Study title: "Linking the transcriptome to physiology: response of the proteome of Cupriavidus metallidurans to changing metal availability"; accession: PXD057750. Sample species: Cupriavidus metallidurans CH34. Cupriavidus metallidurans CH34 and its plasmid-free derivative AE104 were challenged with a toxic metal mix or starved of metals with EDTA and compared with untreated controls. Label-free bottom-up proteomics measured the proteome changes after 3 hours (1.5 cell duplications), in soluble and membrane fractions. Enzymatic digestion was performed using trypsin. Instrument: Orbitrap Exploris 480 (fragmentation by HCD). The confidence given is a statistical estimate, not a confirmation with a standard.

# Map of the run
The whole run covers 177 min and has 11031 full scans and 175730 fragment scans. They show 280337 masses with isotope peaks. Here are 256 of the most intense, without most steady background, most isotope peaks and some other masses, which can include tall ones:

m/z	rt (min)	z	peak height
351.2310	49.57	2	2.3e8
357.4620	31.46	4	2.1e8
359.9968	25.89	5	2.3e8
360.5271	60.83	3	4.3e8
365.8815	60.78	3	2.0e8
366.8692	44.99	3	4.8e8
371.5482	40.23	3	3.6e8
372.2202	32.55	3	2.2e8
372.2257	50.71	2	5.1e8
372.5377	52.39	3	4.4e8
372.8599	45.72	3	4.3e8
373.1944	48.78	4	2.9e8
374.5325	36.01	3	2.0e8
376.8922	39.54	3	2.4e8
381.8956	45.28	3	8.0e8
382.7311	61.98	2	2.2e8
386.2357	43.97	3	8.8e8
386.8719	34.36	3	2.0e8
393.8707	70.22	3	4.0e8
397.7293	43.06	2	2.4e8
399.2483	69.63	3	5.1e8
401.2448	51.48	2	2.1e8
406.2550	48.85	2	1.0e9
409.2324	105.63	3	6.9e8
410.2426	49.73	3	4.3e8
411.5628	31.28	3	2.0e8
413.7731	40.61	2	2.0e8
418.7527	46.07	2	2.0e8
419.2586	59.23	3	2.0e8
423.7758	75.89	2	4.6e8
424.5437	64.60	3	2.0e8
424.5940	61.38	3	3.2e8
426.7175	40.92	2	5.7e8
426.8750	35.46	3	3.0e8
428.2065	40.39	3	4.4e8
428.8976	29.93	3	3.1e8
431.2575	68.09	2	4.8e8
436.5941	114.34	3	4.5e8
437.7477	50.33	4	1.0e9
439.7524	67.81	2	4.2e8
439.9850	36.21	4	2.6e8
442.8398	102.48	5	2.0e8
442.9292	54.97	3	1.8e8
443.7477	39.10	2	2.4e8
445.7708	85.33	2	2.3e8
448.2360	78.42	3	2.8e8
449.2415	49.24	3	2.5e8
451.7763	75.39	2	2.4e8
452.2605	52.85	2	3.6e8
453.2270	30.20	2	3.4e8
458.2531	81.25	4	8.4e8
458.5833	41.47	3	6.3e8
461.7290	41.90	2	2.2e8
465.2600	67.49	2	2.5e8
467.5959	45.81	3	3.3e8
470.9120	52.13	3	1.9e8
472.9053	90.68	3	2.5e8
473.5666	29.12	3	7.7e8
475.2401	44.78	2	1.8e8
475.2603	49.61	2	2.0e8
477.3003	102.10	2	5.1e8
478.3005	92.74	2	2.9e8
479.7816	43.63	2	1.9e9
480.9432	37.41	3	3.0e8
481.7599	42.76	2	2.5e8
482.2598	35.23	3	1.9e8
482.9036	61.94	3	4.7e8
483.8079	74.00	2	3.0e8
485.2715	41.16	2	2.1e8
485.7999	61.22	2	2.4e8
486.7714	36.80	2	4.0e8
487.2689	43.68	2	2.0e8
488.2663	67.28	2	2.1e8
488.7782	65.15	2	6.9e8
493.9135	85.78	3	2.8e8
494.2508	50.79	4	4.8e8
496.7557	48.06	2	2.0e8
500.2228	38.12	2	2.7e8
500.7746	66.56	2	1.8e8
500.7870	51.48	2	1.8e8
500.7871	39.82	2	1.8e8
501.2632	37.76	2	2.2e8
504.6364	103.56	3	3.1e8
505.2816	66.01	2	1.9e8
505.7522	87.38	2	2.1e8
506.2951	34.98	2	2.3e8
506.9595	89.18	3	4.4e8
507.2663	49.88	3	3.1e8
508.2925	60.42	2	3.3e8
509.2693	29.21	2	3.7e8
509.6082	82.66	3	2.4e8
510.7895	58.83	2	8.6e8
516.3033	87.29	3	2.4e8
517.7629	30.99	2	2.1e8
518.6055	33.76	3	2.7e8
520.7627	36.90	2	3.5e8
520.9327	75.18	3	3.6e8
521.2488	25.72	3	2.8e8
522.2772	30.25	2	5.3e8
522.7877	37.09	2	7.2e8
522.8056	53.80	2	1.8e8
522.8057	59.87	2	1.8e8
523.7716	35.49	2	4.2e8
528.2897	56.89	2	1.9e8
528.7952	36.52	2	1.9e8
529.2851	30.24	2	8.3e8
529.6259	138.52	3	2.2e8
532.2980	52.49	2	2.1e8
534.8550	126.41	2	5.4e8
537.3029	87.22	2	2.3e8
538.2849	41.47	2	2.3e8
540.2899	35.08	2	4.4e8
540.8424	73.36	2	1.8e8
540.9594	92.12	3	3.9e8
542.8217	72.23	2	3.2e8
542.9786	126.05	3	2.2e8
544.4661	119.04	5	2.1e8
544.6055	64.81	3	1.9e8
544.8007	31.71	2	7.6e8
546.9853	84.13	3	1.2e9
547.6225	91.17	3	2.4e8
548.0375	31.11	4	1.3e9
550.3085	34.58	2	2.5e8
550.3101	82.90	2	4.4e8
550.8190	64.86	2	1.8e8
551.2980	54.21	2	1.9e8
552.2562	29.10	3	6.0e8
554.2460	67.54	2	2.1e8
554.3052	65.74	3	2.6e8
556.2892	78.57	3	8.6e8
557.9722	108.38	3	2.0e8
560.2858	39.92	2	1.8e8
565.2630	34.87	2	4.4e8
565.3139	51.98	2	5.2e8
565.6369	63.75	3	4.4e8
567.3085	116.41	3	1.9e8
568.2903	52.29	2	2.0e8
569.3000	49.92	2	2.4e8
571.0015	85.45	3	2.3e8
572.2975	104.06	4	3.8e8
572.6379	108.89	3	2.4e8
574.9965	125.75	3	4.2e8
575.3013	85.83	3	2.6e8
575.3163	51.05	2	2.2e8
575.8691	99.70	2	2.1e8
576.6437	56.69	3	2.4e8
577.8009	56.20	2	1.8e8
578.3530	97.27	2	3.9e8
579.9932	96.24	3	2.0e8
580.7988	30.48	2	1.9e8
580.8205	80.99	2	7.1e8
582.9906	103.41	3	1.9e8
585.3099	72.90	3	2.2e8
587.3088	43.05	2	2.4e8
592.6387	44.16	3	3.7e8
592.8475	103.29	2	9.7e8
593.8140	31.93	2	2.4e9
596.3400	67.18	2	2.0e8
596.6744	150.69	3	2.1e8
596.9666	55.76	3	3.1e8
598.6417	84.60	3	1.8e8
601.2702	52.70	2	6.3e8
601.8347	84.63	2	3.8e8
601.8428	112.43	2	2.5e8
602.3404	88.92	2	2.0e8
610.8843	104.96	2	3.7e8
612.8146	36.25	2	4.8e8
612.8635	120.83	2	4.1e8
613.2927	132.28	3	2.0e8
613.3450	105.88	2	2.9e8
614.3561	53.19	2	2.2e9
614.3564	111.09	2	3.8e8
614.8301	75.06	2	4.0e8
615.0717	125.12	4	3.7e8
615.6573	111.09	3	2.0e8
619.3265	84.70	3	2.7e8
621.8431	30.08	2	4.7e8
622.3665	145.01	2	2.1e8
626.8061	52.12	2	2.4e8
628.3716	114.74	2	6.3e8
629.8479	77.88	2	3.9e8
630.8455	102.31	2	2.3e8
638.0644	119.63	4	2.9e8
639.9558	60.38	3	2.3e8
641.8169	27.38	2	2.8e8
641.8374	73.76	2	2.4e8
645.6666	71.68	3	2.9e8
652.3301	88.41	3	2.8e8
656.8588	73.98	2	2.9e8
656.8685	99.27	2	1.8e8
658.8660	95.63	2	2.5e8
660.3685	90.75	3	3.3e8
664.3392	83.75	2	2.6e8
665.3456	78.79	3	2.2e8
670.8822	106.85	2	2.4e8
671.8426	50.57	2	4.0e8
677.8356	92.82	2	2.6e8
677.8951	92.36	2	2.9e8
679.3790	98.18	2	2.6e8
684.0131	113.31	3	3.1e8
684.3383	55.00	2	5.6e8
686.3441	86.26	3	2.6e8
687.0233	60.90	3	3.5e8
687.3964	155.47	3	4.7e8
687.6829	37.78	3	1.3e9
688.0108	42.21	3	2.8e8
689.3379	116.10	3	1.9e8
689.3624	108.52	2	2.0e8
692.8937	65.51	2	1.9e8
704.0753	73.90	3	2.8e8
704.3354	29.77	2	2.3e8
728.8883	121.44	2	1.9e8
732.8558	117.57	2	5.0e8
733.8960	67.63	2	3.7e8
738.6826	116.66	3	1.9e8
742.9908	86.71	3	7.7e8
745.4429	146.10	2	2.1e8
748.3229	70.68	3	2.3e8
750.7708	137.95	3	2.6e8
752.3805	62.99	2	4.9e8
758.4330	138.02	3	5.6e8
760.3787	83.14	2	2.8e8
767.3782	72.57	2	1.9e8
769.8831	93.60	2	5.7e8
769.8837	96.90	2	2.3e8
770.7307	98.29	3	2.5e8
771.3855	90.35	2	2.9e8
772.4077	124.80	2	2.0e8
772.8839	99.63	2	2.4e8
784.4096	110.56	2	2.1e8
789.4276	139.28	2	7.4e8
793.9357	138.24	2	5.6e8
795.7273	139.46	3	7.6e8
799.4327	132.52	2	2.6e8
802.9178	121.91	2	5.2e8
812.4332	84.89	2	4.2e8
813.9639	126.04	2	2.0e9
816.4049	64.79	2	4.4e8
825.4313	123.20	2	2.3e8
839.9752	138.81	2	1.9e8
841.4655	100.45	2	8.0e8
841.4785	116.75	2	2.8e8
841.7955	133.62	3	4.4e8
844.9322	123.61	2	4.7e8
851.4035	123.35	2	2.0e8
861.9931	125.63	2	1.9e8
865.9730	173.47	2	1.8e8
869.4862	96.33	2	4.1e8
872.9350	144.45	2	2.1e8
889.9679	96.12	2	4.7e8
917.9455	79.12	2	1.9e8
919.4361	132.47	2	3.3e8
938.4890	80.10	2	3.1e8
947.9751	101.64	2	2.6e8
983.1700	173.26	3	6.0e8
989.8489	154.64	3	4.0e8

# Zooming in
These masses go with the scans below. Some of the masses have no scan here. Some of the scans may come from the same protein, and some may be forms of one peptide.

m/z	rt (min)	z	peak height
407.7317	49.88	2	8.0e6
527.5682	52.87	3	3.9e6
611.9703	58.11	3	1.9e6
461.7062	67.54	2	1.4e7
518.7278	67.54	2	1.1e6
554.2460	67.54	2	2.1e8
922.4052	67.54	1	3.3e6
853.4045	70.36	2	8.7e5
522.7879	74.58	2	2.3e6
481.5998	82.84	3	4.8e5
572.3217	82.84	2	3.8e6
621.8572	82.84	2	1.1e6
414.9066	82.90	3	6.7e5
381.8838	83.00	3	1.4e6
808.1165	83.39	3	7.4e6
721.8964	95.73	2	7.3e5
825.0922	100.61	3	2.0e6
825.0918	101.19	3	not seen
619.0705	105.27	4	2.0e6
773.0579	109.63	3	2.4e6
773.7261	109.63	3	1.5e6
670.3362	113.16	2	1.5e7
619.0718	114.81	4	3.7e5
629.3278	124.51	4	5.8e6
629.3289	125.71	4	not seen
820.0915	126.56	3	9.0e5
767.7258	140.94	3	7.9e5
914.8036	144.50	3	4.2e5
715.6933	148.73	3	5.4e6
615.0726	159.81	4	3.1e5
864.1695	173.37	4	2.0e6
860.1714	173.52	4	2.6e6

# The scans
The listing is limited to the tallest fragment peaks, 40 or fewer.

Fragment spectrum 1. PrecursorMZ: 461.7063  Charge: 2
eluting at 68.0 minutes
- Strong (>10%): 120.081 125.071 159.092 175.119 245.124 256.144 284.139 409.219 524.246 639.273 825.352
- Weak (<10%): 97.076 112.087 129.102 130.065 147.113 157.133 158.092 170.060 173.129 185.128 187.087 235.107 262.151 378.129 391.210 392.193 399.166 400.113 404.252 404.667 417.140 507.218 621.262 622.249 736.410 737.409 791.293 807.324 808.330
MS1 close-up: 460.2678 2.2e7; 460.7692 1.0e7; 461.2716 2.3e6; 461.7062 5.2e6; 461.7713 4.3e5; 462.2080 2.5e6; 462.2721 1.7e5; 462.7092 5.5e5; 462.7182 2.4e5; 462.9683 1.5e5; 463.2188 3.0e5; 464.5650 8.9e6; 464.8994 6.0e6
What each peak is: 175.12 y1 +R, 262.15 y2 +S, 409.22 y3 +F, 524.25 y4 +D, 639.27 y5 +D, 825.35 y6 +W, 284.14 b2 +PW, 399.17 b3 +D, 158.09 y1-17, 245.12 y2-17, 391.21 y3-18, 392.19 y3-17, 507.22 y4-17, 621.26 y5-18, 622.25 y5-17, 808.33 y6-17, 404.67 y6-17^2, 256.14 a2, 235.11 int(FS), 378.13 int(DDF), 417.14 int(WDD), 112.09 imm. R-17, 120.08 imm. F, 159.09 imm. W
Best hit: PWDDFSR 99%
Protein: 30S ribosomal protein S1 (rpsA, Q1LQG8)

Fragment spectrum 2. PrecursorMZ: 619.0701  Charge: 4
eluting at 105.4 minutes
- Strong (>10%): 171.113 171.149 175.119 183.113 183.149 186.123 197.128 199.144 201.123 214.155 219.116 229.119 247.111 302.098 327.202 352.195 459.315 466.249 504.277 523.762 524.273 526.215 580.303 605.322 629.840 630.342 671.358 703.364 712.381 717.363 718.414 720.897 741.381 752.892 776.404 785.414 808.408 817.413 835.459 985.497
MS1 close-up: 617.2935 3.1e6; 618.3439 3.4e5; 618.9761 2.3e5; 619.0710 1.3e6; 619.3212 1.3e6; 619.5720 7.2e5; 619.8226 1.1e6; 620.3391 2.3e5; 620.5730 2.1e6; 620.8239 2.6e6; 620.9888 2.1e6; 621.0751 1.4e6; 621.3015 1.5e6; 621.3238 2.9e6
What each peak is: 175.12 y1 +R, 459.32 y3 +KR, 352.20 y5^2 +ED, 466.25 y7^2 +ID, 523.76 y8^2 +D, 580.30 y9^2 +L, 629.84 y10^2 +V, 703.36 y11^2 +M[Oxidation], 752.89 y12^2 +V, 817.41 y13^2 +E, 199.14 b2 +VV, 327.20 b3 +Q, 741.38 b7, 671.36 y11-64^2, 720.90 y12-64^2, 785.41 y13-64^2, 808.41 y13-18^2, 171.15 a2, 171.11 int(LG), 201.12 int(EV-28), 219.12 int(VM[Oxidation]-28), 229.12 int(EV), 247.11 int(VM[Oxidation]), 302.10 int(GDE), 630.34 y10^2 M+1
Best hit: VVQLGDEVEVM[Oxidation]VLDIDEDKRR 99%
Protein: 30S ribosomal protein S1 (rpsA, Q1LQG8)

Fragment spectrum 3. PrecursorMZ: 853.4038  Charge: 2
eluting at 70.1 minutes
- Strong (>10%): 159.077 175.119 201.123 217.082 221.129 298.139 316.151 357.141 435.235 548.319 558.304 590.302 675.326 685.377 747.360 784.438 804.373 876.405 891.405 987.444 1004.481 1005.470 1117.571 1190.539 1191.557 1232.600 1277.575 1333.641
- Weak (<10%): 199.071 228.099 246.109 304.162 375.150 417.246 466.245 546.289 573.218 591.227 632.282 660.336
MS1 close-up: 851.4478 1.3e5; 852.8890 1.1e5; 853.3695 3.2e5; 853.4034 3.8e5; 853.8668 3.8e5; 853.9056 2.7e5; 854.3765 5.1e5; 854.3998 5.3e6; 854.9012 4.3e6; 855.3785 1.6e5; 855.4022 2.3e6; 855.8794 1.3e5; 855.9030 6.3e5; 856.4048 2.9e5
What each peak is: 175.12 y1 +R, 660.34 y6, 747.36 y7 +S, 876.41 y8 +E, 1190.54 y10 +WQ, 1277.58 y11 +S, 201.12 b2 +LS, 316.15 b3 +D, 987.44 y9-17, 298.14 b3-18
Best hit: LSDLSWQESGEEAVR 99%
Protein: 30S ribosomal protein S1 (rpsA, Q1LQG8)

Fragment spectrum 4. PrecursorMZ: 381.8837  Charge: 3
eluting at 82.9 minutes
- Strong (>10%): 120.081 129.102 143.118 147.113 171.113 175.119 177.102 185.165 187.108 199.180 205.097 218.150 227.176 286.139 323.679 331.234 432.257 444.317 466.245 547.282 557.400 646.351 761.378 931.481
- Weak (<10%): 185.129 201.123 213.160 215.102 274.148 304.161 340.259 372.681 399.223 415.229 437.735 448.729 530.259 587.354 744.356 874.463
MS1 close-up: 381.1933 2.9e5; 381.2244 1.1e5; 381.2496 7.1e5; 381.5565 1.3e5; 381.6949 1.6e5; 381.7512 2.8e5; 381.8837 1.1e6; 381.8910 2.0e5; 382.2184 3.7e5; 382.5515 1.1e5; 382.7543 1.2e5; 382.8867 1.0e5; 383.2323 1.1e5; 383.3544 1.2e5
What each peak is: 175.12 y1 +R, 304.16 y2 +E, 432.26 y3 +K, 547.28 y4 +D, 274.15 y4^2, 646.35 y5 +V, 323.68 y5^2, 761.38 y6 +D, 874.46 y7 +I, 437.74 y7^2, 931.48 y8 +G, 466.25 y8^2, 213.16 b2 +VL, 415.23 y3-17, 530.26 y4-17, 744.36 y6-17, 372.68 y6-17^2, 185.17 a2, 143.12 int(LG-28), 171.11 int(LG), 187.11 int(DV-28), 215.10 int(DV), 286.14 int(GID), 399.22 int(LGID)
Best hit: VLGIDVDKER 99%
Protein: 30S ribosomal protein S1 (rpsA, Q1LQG8)

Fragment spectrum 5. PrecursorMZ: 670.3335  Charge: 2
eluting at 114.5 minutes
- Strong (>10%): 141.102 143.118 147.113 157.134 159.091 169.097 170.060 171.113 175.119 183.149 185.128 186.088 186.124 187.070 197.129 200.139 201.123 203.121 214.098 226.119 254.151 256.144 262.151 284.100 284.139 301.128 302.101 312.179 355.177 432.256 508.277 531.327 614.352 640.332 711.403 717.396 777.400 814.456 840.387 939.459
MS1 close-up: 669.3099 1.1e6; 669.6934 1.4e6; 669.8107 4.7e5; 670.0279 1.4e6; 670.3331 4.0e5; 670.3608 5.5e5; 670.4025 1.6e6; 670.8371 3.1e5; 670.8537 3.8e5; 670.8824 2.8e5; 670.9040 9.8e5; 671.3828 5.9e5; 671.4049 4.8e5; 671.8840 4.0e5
What each peak is: 175.12 y1 +R, 262.15 y2 +S, 432.26 y4 +GI, 531.33 y5 +V, 814.46 y7 +PW, 197.13 a2, 254.15 a3, 302.10 int(GED), 159.09 imm. W
Best hit: [Gln->pyro-Glu]-QLGEDPWVGISR 99%
Protein: 30S ribosomal protein S1 (rpsA, Q1LQG8)

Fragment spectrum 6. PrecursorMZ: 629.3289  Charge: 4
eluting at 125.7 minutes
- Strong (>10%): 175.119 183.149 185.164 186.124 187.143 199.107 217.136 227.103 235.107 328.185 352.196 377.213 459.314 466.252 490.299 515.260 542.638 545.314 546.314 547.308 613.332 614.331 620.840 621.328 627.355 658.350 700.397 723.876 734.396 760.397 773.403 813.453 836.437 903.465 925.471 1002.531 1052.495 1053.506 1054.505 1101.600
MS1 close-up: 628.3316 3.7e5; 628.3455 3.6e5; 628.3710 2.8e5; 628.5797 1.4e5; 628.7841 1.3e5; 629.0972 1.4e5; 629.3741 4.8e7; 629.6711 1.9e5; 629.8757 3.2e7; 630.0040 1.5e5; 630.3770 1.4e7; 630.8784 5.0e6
What each peak is: 175.12 y1 +R, 459.31 y3 +KR, 352.20 y5^2 +ED, 466.25 y7^2 +ID, 658.35 y10^2 +VLD[Carbamidomethyl], 723.88 y11^2 +M, 773.40 y12^2 +V
Best hit: VVQLGDEVEVMVLD[Carbamidomethyl]IDEDKRR 30%
Protein: 30S ribosomal protein S1 (rpsA, Q1LQG8), if the peptide is right

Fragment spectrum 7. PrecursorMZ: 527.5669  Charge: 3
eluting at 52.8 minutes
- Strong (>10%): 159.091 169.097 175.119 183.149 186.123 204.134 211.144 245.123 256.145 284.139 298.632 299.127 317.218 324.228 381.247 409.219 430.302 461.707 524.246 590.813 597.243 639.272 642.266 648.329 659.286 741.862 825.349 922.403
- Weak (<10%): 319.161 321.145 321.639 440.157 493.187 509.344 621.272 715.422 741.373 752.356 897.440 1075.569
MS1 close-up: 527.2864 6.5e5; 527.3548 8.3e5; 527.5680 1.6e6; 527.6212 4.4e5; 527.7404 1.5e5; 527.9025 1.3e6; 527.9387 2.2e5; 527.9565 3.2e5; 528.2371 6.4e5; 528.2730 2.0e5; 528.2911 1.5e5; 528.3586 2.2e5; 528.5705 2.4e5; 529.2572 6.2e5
Relative to scan 1, this peptide measures about 658.28 Da heavier. Shared peaks include scan 1's y1, y3, y4, y5 and y6.
What each peak is: 175.12 y1 +R, 409.22 y3 +FS, 524.25 y4 +D, 639.27 y5 +D, 825.35 y6 +W, 922.40 y7 +P, 461.71 y7^2, 659.29 b5, 245.12 y2-17, 642.27 b5-17, 321.15 b5-18^2, 321.64 b5-17^2, 256.15 int(PW-28), 284.14 int(PW), 159.09 imm. W
Best hit: QC[Carbamidomethyl]K[Carbamidomethyl]ANPWDDFSR 65%; or [Carbamidomethyl]-QC[Carbamidomethyl]KANPWDDFSR 5%
Protein: 30S ribosomal protein S1 (rpsA, Q1LQG8), if the peptide is right

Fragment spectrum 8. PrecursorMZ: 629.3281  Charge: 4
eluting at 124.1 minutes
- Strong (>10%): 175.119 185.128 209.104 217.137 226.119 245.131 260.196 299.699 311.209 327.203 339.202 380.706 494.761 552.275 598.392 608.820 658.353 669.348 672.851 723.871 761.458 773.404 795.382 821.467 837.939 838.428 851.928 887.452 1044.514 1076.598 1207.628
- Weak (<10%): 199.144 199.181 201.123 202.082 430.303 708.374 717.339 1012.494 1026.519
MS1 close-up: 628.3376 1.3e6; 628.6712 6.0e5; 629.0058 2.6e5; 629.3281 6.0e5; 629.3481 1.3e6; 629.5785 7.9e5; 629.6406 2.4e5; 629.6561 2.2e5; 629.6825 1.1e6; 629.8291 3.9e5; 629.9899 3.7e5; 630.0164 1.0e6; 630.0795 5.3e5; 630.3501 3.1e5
Relative to scan 2, this peptide measures about 41.03 Da heavier. Shared peaks include that scan's b2, b3 and y1. Moved by the same mass, divided by the ion's charge: that scan's y11^2 to 723.87, y12^2 to 773.40.
What each peak is: 175.12 y1 +R, 380.71 y5^2, 494.76 y7^2 +ID, 552.28 y8^2 +D, 608.82 y9^2 +L, 658.35 y10^2 +V, 723.87 y11^2 +M, 773.40 y12^2 +V, 887.45 y14^2 +VE, 199.14 b2 +VV, 327.20 b3 +Q
Best hit: VVQLGDEVEVMVLDIDEDK[Carbamidomethyl]RR 65%
Protein: 30S ribosomal protein S1 (rpsA, Q1LQG8), if the peptide is right

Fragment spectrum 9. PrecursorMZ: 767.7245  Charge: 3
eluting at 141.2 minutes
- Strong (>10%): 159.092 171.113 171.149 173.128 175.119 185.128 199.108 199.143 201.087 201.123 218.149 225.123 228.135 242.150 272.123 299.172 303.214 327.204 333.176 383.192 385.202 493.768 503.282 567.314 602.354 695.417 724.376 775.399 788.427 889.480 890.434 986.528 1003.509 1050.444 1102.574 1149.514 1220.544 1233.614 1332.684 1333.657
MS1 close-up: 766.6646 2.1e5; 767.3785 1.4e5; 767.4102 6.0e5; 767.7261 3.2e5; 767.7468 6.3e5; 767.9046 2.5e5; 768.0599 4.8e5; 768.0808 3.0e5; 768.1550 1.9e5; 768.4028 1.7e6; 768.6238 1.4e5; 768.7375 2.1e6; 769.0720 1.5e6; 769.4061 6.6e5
Relative to scan 2, the neutral mass is about 172.10 Da lighter. The peaks in common include that scan's b2, b3 and y1.
What each peak is: 175.12 y1 +R, 303.21 y2 +K, 775.40 y6, 1003.51 y8 +LD, 1102.57 y9 +V, 1233.61 y10 +M, 1332.68 y11 +V, 199.14 b2 +VV, 327.20 b3 +Q, 171.15 a2, 299.17 int(QLG)
Best hit: VVQLGDEVEVMVLDIDEDKR 99%
Protein: 30S ribosomal protein S1 (rpsA, Q1LQG8)
Probably mixed in: IAEALSLAEQSGFPTWVAVDAK (3+), giving 185.13 b2, 218.15 y2, 333.18 y3, 503.28 y5, 602.35 y6, 788.43 y7, 889.48 y8, 986.53 y9

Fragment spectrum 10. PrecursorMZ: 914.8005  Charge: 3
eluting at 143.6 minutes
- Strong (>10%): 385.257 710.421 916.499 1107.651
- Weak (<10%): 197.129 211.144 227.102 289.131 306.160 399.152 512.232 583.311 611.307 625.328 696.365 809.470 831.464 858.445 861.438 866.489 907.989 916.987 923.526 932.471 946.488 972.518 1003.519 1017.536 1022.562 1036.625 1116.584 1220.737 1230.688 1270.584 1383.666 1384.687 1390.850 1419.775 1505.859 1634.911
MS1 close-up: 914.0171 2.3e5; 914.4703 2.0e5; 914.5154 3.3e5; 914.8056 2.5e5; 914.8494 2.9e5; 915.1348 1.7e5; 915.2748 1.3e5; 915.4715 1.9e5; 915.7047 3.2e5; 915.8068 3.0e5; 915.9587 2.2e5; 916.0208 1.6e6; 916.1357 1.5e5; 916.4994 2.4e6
What each peak is: 946.49 y8, 923.53 b9, 1036.63 b10 +L, 1419.78 b14-17
Best hit: NVAPSKVVQLGDEVEVMVLDIDEDK at M+1 55%
Protein: 30S ribosomal protein S1 (rpsA, Q1LQG8), if the peptide is right

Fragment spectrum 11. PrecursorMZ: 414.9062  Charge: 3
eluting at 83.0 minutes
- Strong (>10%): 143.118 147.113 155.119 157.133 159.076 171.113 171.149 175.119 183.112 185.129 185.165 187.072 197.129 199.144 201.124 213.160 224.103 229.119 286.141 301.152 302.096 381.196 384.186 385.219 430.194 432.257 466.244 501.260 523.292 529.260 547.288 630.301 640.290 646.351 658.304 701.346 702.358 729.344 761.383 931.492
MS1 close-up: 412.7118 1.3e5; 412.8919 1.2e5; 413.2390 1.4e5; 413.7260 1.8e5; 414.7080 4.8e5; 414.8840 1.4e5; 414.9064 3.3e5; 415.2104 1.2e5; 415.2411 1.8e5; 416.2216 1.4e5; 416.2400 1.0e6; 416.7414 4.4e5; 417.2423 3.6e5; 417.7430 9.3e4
Compared with scan 4, this peptide measures about 99.07 Da heavier. The peaks in common include scan 4's y1, y3, y4, y5, y6, y8 and y8^2.
What each peak is: 175.12 y1 +R, 432.26 y3 +KE, 547.29 y4 +D, 646.35 y5 +V, 761.38 y6 +D, 381.20 y6^2, 931.49 y8 +GI, 466.24 y8^2, 199.14 b2 +VV, 171.15 a2, 286.14 int(GID)
Best hit: VVLGIDVDKER 99%
Protein: 30S ribosomal protein S1 (rpsA, Q1LQG8)

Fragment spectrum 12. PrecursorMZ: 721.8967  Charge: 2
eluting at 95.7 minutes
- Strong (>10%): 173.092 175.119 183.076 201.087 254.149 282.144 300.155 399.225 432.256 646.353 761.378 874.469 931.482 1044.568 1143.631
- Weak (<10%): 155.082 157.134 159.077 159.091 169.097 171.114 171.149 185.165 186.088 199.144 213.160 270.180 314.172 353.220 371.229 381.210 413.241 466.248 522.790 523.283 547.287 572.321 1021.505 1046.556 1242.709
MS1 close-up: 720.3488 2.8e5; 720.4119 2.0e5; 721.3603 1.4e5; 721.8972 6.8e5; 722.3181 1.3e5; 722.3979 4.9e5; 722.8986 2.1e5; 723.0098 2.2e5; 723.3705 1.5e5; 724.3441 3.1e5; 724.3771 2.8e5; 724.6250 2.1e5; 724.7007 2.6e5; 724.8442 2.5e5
Relative to scan 11, the neutral mass is about 200.08 Da heavier. The peaks in common include scan 11's y1, y3, y4, y5, y6, y8 and y8^2. Moved by the same mass: scan 11's b2 to 399.23 (b4 here).
What each peak is: 175.12 y1 +R, 432.26 y3 +KE, 547.29 y4 +D, 646.35 y5 +V, 761.38 y6 +D, 874.47 y7 +I, 931.48 y8 +G, 466.25 y8^2, 1044.57 y9 +L, 522.79 y9^2, 1143.63 y10 +V, 572.32 y10^2, 1242.71 y11 +V, 201.09 b2 +EA, 300.16 b3 +V, 399.23 b4 +V, 183.08 b2-18, 282.14 b3-18, 381.21 b4-18, 173.09 a2, 371.23 a4, 171.11 int(AV), 171.15 int(VV-28), 185.17 int(VL-28), 199.14 int(VV), 213.16 int(VL), 270.18 int(AVV)
Best hit: EAVVLGIDVDKER 99%
Protein: 30S ribosomal protein S1 (rpsA, Q1LQG8)

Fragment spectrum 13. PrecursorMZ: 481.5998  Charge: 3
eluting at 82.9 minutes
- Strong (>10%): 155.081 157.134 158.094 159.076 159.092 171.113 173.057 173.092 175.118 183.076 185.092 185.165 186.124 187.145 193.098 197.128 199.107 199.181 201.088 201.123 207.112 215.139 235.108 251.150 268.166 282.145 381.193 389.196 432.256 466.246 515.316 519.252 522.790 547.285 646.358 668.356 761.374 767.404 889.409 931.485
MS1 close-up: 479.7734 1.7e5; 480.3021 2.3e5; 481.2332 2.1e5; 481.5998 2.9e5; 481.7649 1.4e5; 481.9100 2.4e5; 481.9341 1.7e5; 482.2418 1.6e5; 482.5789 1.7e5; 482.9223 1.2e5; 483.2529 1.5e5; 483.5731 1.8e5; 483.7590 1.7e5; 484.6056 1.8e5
The same neutral mass as scan 12, at another charge, but 13 min earlier. The peaks in common include that scan's y1, y3, y4, y5, y6, y8, y8^2 and y9^2.
What each peak is: 175.12 y1 +R, 432.26 y3 +KE, 547.29 y4 +D, 646.36 y5 +V, 761.37 y6 +D, 381.19 y6^2, 931.49 y8 +GI, 466.25 y8^2, 522.79 y9^2 +L, 201.09 b2 +EA, 158.09 y1-17, 183.08 b2-18, 282.15 b3-18, 173.09 a2, 171.11 int(AV)
Best hit: EAVVLGIDVDKER 99%
Protein: 30S ribosomal protein S1 (rpsA, Q1LQG8)

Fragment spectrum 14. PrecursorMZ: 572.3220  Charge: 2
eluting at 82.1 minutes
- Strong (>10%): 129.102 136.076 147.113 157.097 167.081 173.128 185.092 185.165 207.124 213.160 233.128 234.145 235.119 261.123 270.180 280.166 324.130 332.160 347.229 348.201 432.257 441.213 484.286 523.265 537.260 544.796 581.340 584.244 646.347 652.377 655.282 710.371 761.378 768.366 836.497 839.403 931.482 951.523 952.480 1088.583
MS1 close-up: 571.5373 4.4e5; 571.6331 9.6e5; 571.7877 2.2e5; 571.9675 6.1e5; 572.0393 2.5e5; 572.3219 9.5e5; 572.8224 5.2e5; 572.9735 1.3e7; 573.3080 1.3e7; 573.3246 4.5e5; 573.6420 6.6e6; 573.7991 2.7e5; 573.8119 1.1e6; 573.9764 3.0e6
Same neutral mass as scan 4, in a different charge state. The peaks in common include scan 4's b2, y3, y5, y6 and y8.
What each peak is: 432.26 y3 +KER, 646.35 y5 +VD, 761.38 y6 +D, 931.48 y8 +GI, 213.16 b2 +VL, 270.18 b3 +G, 185.17 a2
Best hit: VLGIDVDKER 99%
Protein: 30S ribosomal protein S1 (rpsA, Q1LQG8)

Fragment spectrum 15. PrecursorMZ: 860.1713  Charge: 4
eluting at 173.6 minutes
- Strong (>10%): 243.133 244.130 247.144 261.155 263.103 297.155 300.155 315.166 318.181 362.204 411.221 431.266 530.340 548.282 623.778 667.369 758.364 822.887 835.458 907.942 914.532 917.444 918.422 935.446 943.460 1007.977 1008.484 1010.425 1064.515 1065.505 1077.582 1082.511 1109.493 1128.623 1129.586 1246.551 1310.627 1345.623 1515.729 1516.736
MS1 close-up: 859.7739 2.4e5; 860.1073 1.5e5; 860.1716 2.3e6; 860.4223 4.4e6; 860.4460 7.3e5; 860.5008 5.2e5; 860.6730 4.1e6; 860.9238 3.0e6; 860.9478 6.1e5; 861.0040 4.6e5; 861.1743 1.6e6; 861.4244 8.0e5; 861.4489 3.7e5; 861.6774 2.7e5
What each peak is: 261.16 y2 +NK, 362.20 y3 +T, 548.28 y4 +W, 1010.43 y8, 1109.49 y9 +V, 1246.55 y10 +H, 623.78 y10^2, 1345.62 y11 +V, 1515.73 y13 +GL, 758.36 y13^2, 822.89 y14^2 +E, 907.94 y16^2 +GI, 943.46 y17^2 +A, 1007.98 y18^2 +E, 1064.52 y19^2 +I, 315.17 b3 +VTN, 935.45 b9, 1082.51 b10 +F, 1310.63 b12 +VE, 244.13 y2-17, 297.16 b3-18, 411.22 b4-17, 917.44 b9-18, 918.42 b9-17, 243.13 int(EI), 247.14 int(FV), 300.16 int(GIE), 318.18 int(AFV), 1008.48 y18^2 M+1, 1516.74 y13 M+1
Best hit: VTNLTDYGAFVEIEAGIEGLVHVSEMDWTNK 99%
Protein: 30S ribosomal protein S1 (rpsA, Q1LQG8)

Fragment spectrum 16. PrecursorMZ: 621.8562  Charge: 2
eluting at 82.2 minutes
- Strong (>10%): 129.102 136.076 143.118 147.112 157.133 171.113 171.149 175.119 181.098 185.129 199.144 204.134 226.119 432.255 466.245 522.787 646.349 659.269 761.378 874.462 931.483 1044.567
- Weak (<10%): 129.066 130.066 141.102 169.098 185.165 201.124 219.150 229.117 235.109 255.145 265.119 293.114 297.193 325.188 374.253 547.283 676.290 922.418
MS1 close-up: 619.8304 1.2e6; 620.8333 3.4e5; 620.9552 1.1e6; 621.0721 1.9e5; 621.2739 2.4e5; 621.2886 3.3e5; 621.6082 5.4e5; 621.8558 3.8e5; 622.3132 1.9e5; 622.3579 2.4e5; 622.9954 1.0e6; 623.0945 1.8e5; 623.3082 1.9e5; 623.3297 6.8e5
Same neutral mass as scan 11, in a different charge state. The peaks in common include that scan's b2, y1, y3, y4, y5, y6, y8 and y8^2.
What each peak is: 175.12 y1 +R, 432.26 y3 +KE, 547.28 y4 +D, 646.35 y5 +V, 761.38 y6 +D, 874.46 y7 +I, 931.48 y8 +G, 466.25 y8^2, 1044.57 y9 +L, 522.79 y9^2, 199.14 b2 +VV, 171.15 a2, 143.12 int(LG-28), 171.11 int(LG), 201.12 int(ID-28), 229.12 int(ID)
Best hit: VVLGIDVDKER 99%
Protein: 30S ribosomal protein S1 (rpsA, Q1LQG8)

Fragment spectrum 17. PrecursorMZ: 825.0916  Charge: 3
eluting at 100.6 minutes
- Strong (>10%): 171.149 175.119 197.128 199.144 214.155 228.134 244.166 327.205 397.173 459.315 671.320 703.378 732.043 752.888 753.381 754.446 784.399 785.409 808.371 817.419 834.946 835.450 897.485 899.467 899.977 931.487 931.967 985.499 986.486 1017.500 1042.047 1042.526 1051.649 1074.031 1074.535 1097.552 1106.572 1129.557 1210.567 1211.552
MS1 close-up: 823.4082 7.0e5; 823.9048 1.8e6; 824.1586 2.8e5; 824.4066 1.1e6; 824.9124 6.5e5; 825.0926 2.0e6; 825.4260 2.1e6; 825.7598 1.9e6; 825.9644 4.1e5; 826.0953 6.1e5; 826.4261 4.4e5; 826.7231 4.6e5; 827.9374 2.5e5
The same neutral mass as scan 2, at another charge, but 5 min earlier. Recurring here: that scan's b2, b3, y1, y3, y12^2 and y13^2.
What each peak is: 175.12 y1 +R, 459.32 y3 +KR, 703.38 y5 +ED, 931.49 y7 +ID, 752.89 y12^2, 817.42 y13^2 +E, 1017.50 y17^2, 1074.03 y18^2 +L, 199.14 b2 +VV, 327.21 b3 +Q, 785.41 y13-64^2, 985.50 y17-64^2, 1129.56 y19-17^2, 171.15 a2, 228.13 int(VQ), 1074.54 y18^2 M+1
Best hit: VVQLGDEVEVM[Oxidation]VLDIDEDKRR 90%
Protein: 30S ribosomal protein S1 (rpsA, Q1LQG8)

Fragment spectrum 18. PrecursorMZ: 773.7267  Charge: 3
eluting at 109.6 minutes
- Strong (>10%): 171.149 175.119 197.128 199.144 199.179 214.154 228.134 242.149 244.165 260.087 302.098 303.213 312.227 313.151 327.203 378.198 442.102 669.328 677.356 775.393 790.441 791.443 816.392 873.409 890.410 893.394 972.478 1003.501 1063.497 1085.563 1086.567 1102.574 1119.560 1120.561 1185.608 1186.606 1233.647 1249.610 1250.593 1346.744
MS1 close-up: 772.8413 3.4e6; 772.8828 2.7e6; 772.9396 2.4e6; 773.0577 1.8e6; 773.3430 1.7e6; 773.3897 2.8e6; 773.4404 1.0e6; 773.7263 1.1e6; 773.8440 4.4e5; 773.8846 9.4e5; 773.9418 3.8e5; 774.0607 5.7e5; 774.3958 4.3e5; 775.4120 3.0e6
What each peak is: 175.12 y1 +R, 303.21 y2 +K, 775.39 y6, 1003.50 y8 +LD, 1102.57 y9 +V, 1249.61 y10 +M[Oxidation], 199.14 b2 +VV, 327.20 b3 +Q, 1185.61 y10-64, 171.15 a2, 214.15 int(QL-28), 228.13 int(VQ), 242.15 int(QL), 302.10 int(GDE), 1186.61 y10-64 M+1
Best hit: VVQLGDEVEVM[Oxidation]VLDIDEDKR at M+2 90%
Protein: 30S ribosomal protein S1 (rpsA, Q1LQG8)

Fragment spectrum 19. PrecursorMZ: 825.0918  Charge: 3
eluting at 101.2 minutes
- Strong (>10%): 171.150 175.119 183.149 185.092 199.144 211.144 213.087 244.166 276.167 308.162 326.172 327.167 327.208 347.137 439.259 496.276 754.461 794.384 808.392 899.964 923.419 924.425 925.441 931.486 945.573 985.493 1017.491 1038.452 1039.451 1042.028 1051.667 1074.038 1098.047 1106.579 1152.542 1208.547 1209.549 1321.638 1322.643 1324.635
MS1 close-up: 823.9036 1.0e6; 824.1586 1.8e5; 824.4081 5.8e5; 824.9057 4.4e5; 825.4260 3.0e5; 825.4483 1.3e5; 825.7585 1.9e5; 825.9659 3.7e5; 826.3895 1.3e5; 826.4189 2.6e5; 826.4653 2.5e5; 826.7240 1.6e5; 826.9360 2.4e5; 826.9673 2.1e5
Same precursor as scan 17. The peaks in common include scan 17's b2, b3, y1, y7, y17^2 and y18^2.
What each peak is: 175.12 y1 +R, 931.49 y7, 1017.49 y17^2, 1074.04 y18^2 +L, 199.14 b2 +VV, 327.21 b3 +Q, 985.49 y17-64^2, 171.15 a2
Best hit: VVQLGDEVEVM[Oxidation]VLDIDEDKRR 90%
Protein: 30S ribosomal protein S1 (rpsA, Q1LQG8)

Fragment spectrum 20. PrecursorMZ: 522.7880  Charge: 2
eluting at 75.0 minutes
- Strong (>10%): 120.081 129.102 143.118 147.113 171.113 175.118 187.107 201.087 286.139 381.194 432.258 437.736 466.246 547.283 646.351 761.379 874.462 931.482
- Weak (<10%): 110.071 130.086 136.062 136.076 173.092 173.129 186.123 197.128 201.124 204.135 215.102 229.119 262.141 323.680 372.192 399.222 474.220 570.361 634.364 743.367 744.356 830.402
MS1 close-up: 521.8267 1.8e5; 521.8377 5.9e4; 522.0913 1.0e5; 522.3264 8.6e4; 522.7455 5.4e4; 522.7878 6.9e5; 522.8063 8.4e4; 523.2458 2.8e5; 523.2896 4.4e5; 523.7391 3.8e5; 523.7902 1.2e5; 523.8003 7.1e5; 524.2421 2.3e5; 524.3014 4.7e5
Relative to scan 4, the neutral mass is about 99.07 Da lighter. The peaks in common include that scan's y4, y5, y5^2, y6, y7, y7^2, y8 and y8^2.
What each peak is: 175.12 y1 +R, 432.26 y3 +KE, 547.28 y4 +D, 646.35 y5 +V, 323.68 y5^2, 761.38 y6 +D, 381.19 y6^2, 874.46 y7 +I, 437.74 y7^2, 931.48 y8 +G, 466.25 y8^2, 171.11 b2 +LG, 399.22 b4 +ID, 743.37 y6-18, 744.36 y6-17, 372.19 y6-18^2, 143.12 a2, 187.11 int(DV-28), 201.12 int(ID-28), 215.10 int(DV), 229.12 int(ID), 286.14 int(GID)
Best hit: LGIDVDKER 99%
Protein: 30S ribosomal protein S1 (rpsA, Q1LQG8)

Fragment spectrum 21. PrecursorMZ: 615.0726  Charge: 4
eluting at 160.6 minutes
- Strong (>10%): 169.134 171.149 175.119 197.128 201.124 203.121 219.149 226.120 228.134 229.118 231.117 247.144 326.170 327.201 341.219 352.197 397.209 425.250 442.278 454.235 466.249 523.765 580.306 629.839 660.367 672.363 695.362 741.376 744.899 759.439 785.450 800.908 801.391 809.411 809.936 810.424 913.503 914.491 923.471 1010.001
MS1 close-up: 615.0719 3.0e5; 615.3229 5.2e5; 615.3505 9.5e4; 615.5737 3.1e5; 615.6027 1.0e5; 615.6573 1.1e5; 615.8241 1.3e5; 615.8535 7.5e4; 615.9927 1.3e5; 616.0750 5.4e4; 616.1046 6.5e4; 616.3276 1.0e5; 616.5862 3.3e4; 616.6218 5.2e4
Relative to scan 2, this peptide measures about 15.99 Da lighter. The peaks in common include that scan's b3, b7, y1, y5^2, y7^2, y8^2, y9^2 and y10^2. Shifted by that mass, divided by the ion's charge: that scan's y11^2 to 695.36, y12^2 to 744.90, y13^2 to 809.41.
What each peak is: 175.12 y1 +R, 352.20 y5^2, 466.25 y7^2 +ID, 523.77 y8^2 +D, 580.31 y9^2 +L, 629.84 y10^2 +V, 695.36 y11^2 +M, 744.90 y12^2 +V, 809.41 y13^2 +E, 923.47 y15^2 +EV, 327.20 b3 +VVQ, 741.38 b7, 801.39 y6-17, 800.91 y13-17^2, 171.15 a2, 201.12 int(EV-28), 203.12 int(VM-28), 228.13 int(VQ), 229.12 int(EV), 231.12 int(VM), 341.22 int(VQL)
Best hit: VVQLGDEVEVMVLDIDEDKRR 99%
Protein: 30S ribosomal protein S1 (rpsA, Q1LQG8)

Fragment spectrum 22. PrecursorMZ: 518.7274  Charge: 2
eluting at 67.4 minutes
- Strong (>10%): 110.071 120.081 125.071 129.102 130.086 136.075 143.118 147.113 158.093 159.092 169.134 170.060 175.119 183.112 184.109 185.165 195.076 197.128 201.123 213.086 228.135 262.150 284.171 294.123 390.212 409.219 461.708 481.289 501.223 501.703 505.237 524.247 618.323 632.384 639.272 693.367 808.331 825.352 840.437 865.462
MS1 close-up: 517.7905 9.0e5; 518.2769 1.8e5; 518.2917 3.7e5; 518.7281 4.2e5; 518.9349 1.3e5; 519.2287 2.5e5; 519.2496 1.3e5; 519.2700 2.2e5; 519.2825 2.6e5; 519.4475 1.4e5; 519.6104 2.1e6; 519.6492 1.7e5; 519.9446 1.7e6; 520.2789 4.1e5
Compared with scan 1, this peptide measures about 114.04 Da heavier. The two peak together, so the shorter may have broken off the longer in the ion source. Shared peaks include scan 1's y1, y2, y3, y4, y5 and y6.
What each peak is: 175.12 y1 +R, 262.15 y2 +S, 409.22 y3 +F, 524.25 y4 +D, 639.27 y5 +D, 825.35 y6 +W, 461.71 y7^2 +P, 158.09 y1-17, 808.33 y6-17, 195.08 b2-17, 184.11 a2, 120.08 imm. F, 159.09 imm. W
Best hit: NPWDDFSR 99%
Protein: 30S ribosomal protein S1 (rpsA, Q1LQG8)

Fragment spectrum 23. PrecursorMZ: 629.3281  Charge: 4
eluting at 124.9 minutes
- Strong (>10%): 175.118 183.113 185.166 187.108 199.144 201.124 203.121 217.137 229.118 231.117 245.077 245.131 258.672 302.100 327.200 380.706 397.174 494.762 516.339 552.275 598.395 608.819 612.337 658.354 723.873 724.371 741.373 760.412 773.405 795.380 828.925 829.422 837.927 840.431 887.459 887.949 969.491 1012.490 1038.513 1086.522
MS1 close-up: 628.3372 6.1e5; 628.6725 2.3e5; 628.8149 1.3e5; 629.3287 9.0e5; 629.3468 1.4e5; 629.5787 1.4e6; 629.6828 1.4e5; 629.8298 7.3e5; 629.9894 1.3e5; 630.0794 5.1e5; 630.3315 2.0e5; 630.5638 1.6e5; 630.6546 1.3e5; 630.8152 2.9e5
Compared with scan 21, this peptide measures about 57.02 Da heavier. The peaks in common include that scan's b3, b7 and y1. Moved by the same mass, divided by the ion's charge: scan 21's y5^2 to 380.71, y7^2 to 494.76, y8^2 to 552.28, y9^2 to 608.82, y10^2 to 658.35.
What each peak is: 175.12 y1 +R, 516.34 y3 +K[Carbamidomethyl]R, 258.67 y3^2, 760.41 y5 +ED, 380.71 y5^2, 494.76 y7^2 +ID, 552.28 y8^2 +D, 608.82 y9^2 +L, 658.35 y10^2 +V, 723.87 y11^2 +M, 773.41 y12^2 +V, 837.93 y13^2 +E, 887.46 y14^2 +V, 199.14 b2 +VV, 327.20 b3 +Q, 612.34 b6 +LGD, 741.37 b7 +E, 969.49 b9 +VE, 1086.52 y8-17, 828.93 y13-18^2, 829.42 y13-17^2, 201.12 int(EV-28), 203.12 int(VM-28), 229.12 int(EV), 231.12 int(VM), 245.08 int(DE), 302.10 int(GDE), 724.37 y11^2 M+1
Best hit: VVQLGDEVEVMVLDIDEDK[Carbamidomethyl]RR 70%
Protein: 30S ribosomal protein S1 (rpsA, Q1LQG8), if the peptide is right

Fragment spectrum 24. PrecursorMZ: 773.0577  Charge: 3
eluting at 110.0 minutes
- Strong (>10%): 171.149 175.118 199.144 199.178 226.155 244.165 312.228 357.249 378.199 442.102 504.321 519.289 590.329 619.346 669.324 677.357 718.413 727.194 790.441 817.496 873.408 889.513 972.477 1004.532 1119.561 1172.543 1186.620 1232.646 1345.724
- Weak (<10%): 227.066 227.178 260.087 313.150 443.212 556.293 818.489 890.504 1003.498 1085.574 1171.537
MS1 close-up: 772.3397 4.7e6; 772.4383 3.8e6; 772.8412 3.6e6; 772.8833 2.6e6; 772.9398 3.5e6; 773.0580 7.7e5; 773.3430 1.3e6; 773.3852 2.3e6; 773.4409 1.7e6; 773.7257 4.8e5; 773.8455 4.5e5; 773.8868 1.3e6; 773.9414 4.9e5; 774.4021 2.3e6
Relative to scan 9, the neutral mass is about 16.00 Da heavier. Shared peaks include that scan's b2, y1 and y8.
What each peak is: 175.12 y1 +R, 1003.50 y8, 199.14 b2 +VV, 873.41 y7-17, 171.15 a2
Best hit: VVQLGDEVEVM[Oxidation]VLDIDEDKR 60%
Protein: 30S ribosomal protein S1 (rpsA, Q1LQG8), if the peptide is right
Probably mixed in: GDSVTLVGFGSFSSGK (2+), giving 260.09 b3, 378.20 y4, 669.32 y7, 972.48 y10

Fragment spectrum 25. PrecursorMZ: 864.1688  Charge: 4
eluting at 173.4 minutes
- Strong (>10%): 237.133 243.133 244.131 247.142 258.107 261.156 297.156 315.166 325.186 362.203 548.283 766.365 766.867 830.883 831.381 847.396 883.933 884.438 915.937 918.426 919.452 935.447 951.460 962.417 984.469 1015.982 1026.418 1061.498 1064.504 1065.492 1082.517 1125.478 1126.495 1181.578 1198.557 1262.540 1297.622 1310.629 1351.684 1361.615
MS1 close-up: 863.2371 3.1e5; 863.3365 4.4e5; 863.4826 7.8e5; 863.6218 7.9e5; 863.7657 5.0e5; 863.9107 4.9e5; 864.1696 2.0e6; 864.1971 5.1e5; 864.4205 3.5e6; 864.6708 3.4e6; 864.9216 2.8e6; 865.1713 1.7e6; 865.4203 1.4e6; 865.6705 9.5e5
Relative to scan 15, this peptide measures about 15.99 Da heavier. Recurring here: scan 15's b3, b9, b10, b12, y2, y3 and y4. Moved by the same mass, divided by the ion's charge: scan 15's y8 to 1026.42, y9 to 1125.48, y10 to 1262.54, y11 to 1361.62, y13^2 to 766.37.
What each peak is: 261.16 y2 +NK, 362.20 y3 +T, 548.28 y4 +W, 1026.42 y8, 1125.48 y9 +V, 1262.54 y10 +H, 1361.62 y11 +V, 766.37 y13^2 +GL, 830.88 y14^2 +E, 915.94 y16^2 +GI, 951.46 y17^2 +A, 1015.98 y18^2 +E, 315.17 b3 +VTN, 935.45 b9, 1082.52 b10 +F, 1181.58 b11 +V, 1310.63 b12 +E, 244.13 y2-17, 962.42 y8-64, 1297.62 y11-64, 883.93 y16-64^2, 919.45 y17-64^2, 297.16 b3-18, 918.43 b9-17, 1064.50 b10-18, 1065.49 b10-17, 237.13 int(VH), 243.13 int(EI), 247.14 int(FV), 258.11 int(EAG), 766.87 y13^2 M+1, 831.38 y14^2 M+1, 884.44 y16-64^2 M+1
Best hit: VTNLTDYGAFVEIEAGIEGLVHVSEM[Oxidation]DWTNK 99%
Protein: 30S ribosomal protein S1 (rpsA, Q1LQG8)

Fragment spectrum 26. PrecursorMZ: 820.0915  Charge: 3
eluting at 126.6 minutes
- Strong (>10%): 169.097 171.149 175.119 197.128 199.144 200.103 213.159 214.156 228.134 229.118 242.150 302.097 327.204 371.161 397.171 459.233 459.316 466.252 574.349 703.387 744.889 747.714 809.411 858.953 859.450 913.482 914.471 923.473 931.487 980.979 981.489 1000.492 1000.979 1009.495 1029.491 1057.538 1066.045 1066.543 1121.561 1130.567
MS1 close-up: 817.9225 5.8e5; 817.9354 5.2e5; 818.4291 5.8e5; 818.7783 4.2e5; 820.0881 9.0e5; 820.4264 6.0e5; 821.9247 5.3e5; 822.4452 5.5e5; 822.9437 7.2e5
What each peak is: 175.12 y1 +R, 459.32 y3 +KR, 574.35 y4 +D, 703.39 y5 +E, 931.49 y7 +ID, 466.25 y7^2, 744.89 y12^2, 809.41 y13^2 +E, 858.95 y14^2 +V, 923.47 y15^2 +E, 980.98 y16^2 +D, 1009.50 y17^2 +G, 1066.05 y18^2 +L, 199.14 b2 +VV, 327.20 b3 +Q, 913.48 y7-18, 914.47 y7-17, 1029.49 y8-17, 1000.49 y17-18^2, 1000.98 y17-17^2, 1057.54 y18-17^2, 1121.56 y19-17^2, 171.15 a2, 213.16 int(VL), 214.16 int(QL-28), 228.13 int(VQ), 229.12 int(EV), 242.15 int(QL), 302.10 int(GDE), 859.45 y14^2 M+1, 981.49 y16^2 M+1, 1066.54 y18^2 M+1
Best hit: VVQLGDEVEVMVLDIDEDKRR at M+1 98%
Protein: 30S ribosomal protein S1 (rpsA, Q1LQG8)

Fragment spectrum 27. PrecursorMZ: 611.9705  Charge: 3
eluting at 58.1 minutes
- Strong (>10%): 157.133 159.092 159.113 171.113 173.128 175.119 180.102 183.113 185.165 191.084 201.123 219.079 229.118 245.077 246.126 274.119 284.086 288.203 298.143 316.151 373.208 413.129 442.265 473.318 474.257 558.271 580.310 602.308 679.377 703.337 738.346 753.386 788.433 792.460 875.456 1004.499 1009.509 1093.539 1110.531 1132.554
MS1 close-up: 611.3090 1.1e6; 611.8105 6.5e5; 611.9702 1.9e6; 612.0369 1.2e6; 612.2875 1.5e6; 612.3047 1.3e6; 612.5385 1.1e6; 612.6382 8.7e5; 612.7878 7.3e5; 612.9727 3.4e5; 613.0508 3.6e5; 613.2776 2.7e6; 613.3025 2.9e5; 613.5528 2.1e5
Compared with scan 3, the neutral mass is about 128.10 Da heavier. Recurring here: scan 3's b2 and b3. Shifted by that mass: that scan's y6 to 788.43 (y7 here), y7 to 875.46 (y8 here), y8 to 1004.50 (y9 here).
What each peak is: 473.32 y4, 788.43 y7 +GEE, 875.46 y8 +S, 1004.50 y9 +E, 1132.55 y10 +Q, 703.34 y12^2 +SW, 201.12 b2 +LS, 316.15 b3 +D, 558.27 y10-17^2, 183.11 b2-18, 298.14 b3-18, 173.13 a2, 159.09 imm. W
Best hit: LSDLSWQESGEEAVRK 99%
Protein: 30S ribosomal protein S1 (rpsA, Q1LQG8)

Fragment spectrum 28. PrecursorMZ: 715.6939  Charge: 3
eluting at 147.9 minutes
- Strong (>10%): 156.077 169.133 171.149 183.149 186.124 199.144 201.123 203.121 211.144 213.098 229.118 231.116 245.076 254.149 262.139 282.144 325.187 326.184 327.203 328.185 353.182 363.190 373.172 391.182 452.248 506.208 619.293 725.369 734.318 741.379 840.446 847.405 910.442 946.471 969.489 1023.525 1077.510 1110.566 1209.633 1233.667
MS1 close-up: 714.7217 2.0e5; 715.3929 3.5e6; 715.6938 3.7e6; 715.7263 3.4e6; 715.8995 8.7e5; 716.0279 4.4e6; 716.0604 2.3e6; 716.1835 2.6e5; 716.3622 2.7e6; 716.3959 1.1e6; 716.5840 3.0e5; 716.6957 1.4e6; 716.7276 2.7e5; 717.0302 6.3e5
Compared with scan 9, this peptide measures about 156.09 Da lighter. Recurring here: that scan's b2 and b3. Moved by the same mass: that scan's y6 to 619.29 (y5 here), y8 to 847.41 (y7 here), y9 to 946.47 (y8 here), y10 to 1077.51 (y9 here).
What each peak is: 262.14 y2 +DK, 391.18 y3 +E, 506.21 y4 +D, 619.29 y5 +I, 734.32 y6 +D, 847.41 y7 +L, 946.47 y8 +V, 1077.51 y9 +M, 199.14 b2 +VV, 327.20 b3 +Q, 741.38 b7, 840.45 b8 +V, 969.49 b9 +E, 373.17 y3-18, 171.15 a2, 201.12 int(EV-28), 203.12 int(VM-28), 229.12 int(EV), 231.12 int(VM), 245.08 int(DE), 328.19 int(VEV)
Best hit: VVQLGDEVEVMVLDIDEDK 99%
Protein: 30S ribosomal protein S1 (rpsA, Q1LQG8)

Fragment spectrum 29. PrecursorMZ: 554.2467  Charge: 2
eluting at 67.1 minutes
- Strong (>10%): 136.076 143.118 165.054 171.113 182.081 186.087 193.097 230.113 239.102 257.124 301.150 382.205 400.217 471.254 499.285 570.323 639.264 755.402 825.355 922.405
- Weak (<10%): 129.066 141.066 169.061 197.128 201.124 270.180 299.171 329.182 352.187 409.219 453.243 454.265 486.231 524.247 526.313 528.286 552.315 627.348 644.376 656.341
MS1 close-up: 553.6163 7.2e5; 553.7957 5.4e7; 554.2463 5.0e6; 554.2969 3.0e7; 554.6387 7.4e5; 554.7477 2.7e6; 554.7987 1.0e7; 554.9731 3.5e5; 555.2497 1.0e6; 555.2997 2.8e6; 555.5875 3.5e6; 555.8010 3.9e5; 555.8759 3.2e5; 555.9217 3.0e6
Relative to scan 22, the neutral mass is about 71.04 Da heavier. The two peak together, so the shorter may have broken off the longer in the ion source. Recurring here: that scan's y3, y4 and y6.
What each peak is: 409.22 y3 +FSR, 524.25 y4 +D, 825.36 y6 +WD, 922.41 y7 +P, 186.09 b2 +AN, 169.06 b2-17
Best hit: ANPWDDFSR 90%
Protein: 30S ribosomal protein S1 (rpsA, Q1LQG8)

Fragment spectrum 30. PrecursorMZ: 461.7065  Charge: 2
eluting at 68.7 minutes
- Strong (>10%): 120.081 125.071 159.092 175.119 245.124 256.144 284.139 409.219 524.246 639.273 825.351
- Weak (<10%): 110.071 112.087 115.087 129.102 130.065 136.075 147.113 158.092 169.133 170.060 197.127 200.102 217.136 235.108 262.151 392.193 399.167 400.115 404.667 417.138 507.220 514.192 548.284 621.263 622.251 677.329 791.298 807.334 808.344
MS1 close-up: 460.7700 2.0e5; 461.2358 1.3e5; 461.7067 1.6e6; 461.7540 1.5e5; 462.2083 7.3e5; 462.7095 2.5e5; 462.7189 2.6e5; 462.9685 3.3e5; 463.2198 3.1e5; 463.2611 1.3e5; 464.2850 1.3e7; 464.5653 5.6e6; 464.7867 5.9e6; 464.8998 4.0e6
The same precursor as scan 1. The peaks in common include scan 1's b2, b3, y1, y2, y3, y4, y5 and y6.
What each peak is: 175.12 y1 +R, 262.15 y2 +S, 409.22 y3 +F, 524.25 y4 +D, 639.27 y5 +D, 825.35 y6 +W, 284.14 b2 +PW, 399.17 b3 +D, 514.19 b4 +D, 158.09 y1-17, 245.12 y2-17, 392.19 y3-17, 507.22 y4-17, 621.26 y5-18, 622.25 y5-17, 807.33 y6-18, 404.67 y6-17^2, 256.14 a2, 235.11 int(FS), 417.14 int(WDD), 112.09 imm. R-17, 120.08 imm. F, 159.09 imm. W
Best hit: PWDDFSR 99%
Protein: 30S ribosomal protein S1 (rpsA, Q1LQG8)

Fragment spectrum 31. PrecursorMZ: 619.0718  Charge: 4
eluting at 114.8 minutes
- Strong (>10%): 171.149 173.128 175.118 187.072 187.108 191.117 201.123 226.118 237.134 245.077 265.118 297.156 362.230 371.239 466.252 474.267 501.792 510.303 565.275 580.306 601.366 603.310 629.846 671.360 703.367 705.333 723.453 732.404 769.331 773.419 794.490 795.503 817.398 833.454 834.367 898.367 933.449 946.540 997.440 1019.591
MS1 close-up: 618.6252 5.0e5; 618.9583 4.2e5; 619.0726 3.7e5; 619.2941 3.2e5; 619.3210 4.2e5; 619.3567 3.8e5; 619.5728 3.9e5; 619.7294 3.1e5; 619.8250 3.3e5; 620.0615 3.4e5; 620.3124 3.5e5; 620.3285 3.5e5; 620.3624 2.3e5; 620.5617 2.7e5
The same precursor as scan 2, but 9 min later. Shared peaks include that scan's y1, y7^2, y9^2, y10^2, y11^2 and y13^2.
What each peak is: 175.12 y1 +R, 466.25 y7^2, 580.31 y9^2 +LD, 629.85 y10^2 +V, 703.37 y11^2 +M[Oxidation], 817.40 y13^2 +EV, 671.36 y11-64^2, 171.15 a2
Best hit: VVQLGDEVEVM[Oxidation]VLDIDEDKRR 90%
Protein: 30S ribosomal protein S1 (rpsA, Q1LQG8)
Probably mixed in: SLADELEVVEGM[Oxidation]QFDR (3+), giving 201.12 b2, 565.28 y4, 769.33 y6, 898.37 y7, 997.44 y8

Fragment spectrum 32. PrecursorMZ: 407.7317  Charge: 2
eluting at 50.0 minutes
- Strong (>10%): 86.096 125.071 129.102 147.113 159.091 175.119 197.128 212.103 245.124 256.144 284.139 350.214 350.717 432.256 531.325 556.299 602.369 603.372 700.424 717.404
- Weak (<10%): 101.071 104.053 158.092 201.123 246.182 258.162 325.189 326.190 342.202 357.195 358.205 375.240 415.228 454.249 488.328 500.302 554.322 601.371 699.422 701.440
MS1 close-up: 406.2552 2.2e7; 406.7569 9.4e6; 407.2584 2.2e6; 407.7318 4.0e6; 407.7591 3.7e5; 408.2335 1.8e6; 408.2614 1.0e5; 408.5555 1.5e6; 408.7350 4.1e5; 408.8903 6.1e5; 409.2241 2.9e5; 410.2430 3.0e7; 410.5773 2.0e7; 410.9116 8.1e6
Against scan 5, the neutral mass is about 525.20 Da lighter. Recurring here: that scan's y1, y4 and y5.
What each peak is: 175.12 y1 +R, 432.26 y4 +GIS, 531.33 y5 +V, 717.40 y6 +W, 284.14 b2 +PW, 158.09 y1-17, 245.12 y2-17, 358.21 y3-17, 415.23 y4-17, 256.14 a2, 201.12 int(IS), 86.10 imm. L/I, 159.09 imm. W
Best hit: PWVGISR 99%
Protein: 30S ribosomal protein S1 (rpsA, Q1LQG8)

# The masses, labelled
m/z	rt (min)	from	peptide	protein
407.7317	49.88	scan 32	PWVGISR	rpsA
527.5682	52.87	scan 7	QC[Carbamidomethyl]K[Carbamidomethyl]ANPWDDFSR (uncertain)	rpsA, if the peptide is right
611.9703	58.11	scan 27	LSDLSWQESGEEAVRK	rpsA
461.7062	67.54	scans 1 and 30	PWDDFSR	rpsA
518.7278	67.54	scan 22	NPWDDFSR	rpsA
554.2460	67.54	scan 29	ANPWDDFSR	rpsA
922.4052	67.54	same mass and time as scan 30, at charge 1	PWDDFSR	rpsA
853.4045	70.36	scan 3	LSDLSWQESGEEAVR	rpsA
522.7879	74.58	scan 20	LGIDVDKER	rpsA
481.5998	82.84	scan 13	EAVVLGIDVDKER	rpsA
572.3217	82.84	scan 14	VLGIDVDKER	rpsA
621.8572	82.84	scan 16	VVLGIDVDKER	rpsA
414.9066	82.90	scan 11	VVLGIDVDKER	rpsA
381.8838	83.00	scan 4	VLGIDVDKER	rpsA
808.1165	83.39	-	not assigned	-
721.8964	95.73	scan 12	EAVVLGIDVDKER	rpsA
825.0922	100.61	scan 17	VVQLGDEVEVM[Oxidation]VLDIDEDKRR	rpsA
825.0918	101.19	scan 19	VVQLGDEVEVM[Oxidation]VLDIDEDKRR	rpsA
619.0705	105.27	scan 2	VVQLGDEVEVM[Oxidation]VLDIDEDKRR	rpsA
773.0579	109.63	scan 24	VVQLGDEVEVM[Oxidation]VLDIDEDKR (uncertain)	rpsA, if the peptide is right
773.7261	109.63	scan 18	VVQLGDEVEVM[Oxidation]VLDIDEDKR at M+2	rpsA
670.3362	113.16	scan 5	[Gln->pyro-Glu]-QLGEDPWVGISR	rpsA
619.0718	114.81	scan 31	VVQLGDEVEVM[Oxidation]VLDIDEDKRR	rpsA
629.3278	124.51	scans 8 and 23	VVQLGDEVEVMVLDIDEDK[Carbamidomethyl]RR (uncertain)	rpsA, if the peptide is right
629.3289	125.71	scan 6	VVQLGDEVEVMVLD[Carbamidomethyl]IDEDKRR (only a guess)	rpsA, if the peptide is right
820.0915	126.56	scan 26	VVQLGDEVEVMVLDIDEDKRR at M+1	rpsA
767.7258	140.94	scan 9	VVQLGDEVEVMVLDIDEDKR	rpsA
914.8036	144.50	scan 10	NVAPSKVVQLGDEVEVMVLDIDEDK at M+1 (uncertain)	rpsA, if the peptide is right
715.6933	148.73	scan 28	VVQLGDEVEVMVLDIDEDK	rpsA
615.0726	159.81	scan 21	VVQLGDEVEVMVLDIDEDKRR	rpsA
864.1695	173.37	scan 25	VTNLTDYGAFVEIEAGIEGLVHVSEM[Oxidation]DWTNK	rpsA
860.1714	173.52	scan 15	VTNLTDYGAFVEIEAGIEGLVHVSEMDWTNK	rpsA

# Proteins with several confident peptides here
- Scans 1, 2, 3, 4, 5, 9, 11, 12, 13, 14, 15, 16, 17, 18, 19, 20, 21, 22, 25, 26, 27, 28, 29, 30, 31 and 32: 15 peptides of 30S ribosomal protein S1 (rpsA, Q1LQG8). These scans cover residues 266-277, 289-319, 326-346, 356-364, 398-413 and 421-433 of its 564 residues. Scans 6, 7, 8, 10, 23 and 24 may belong here too.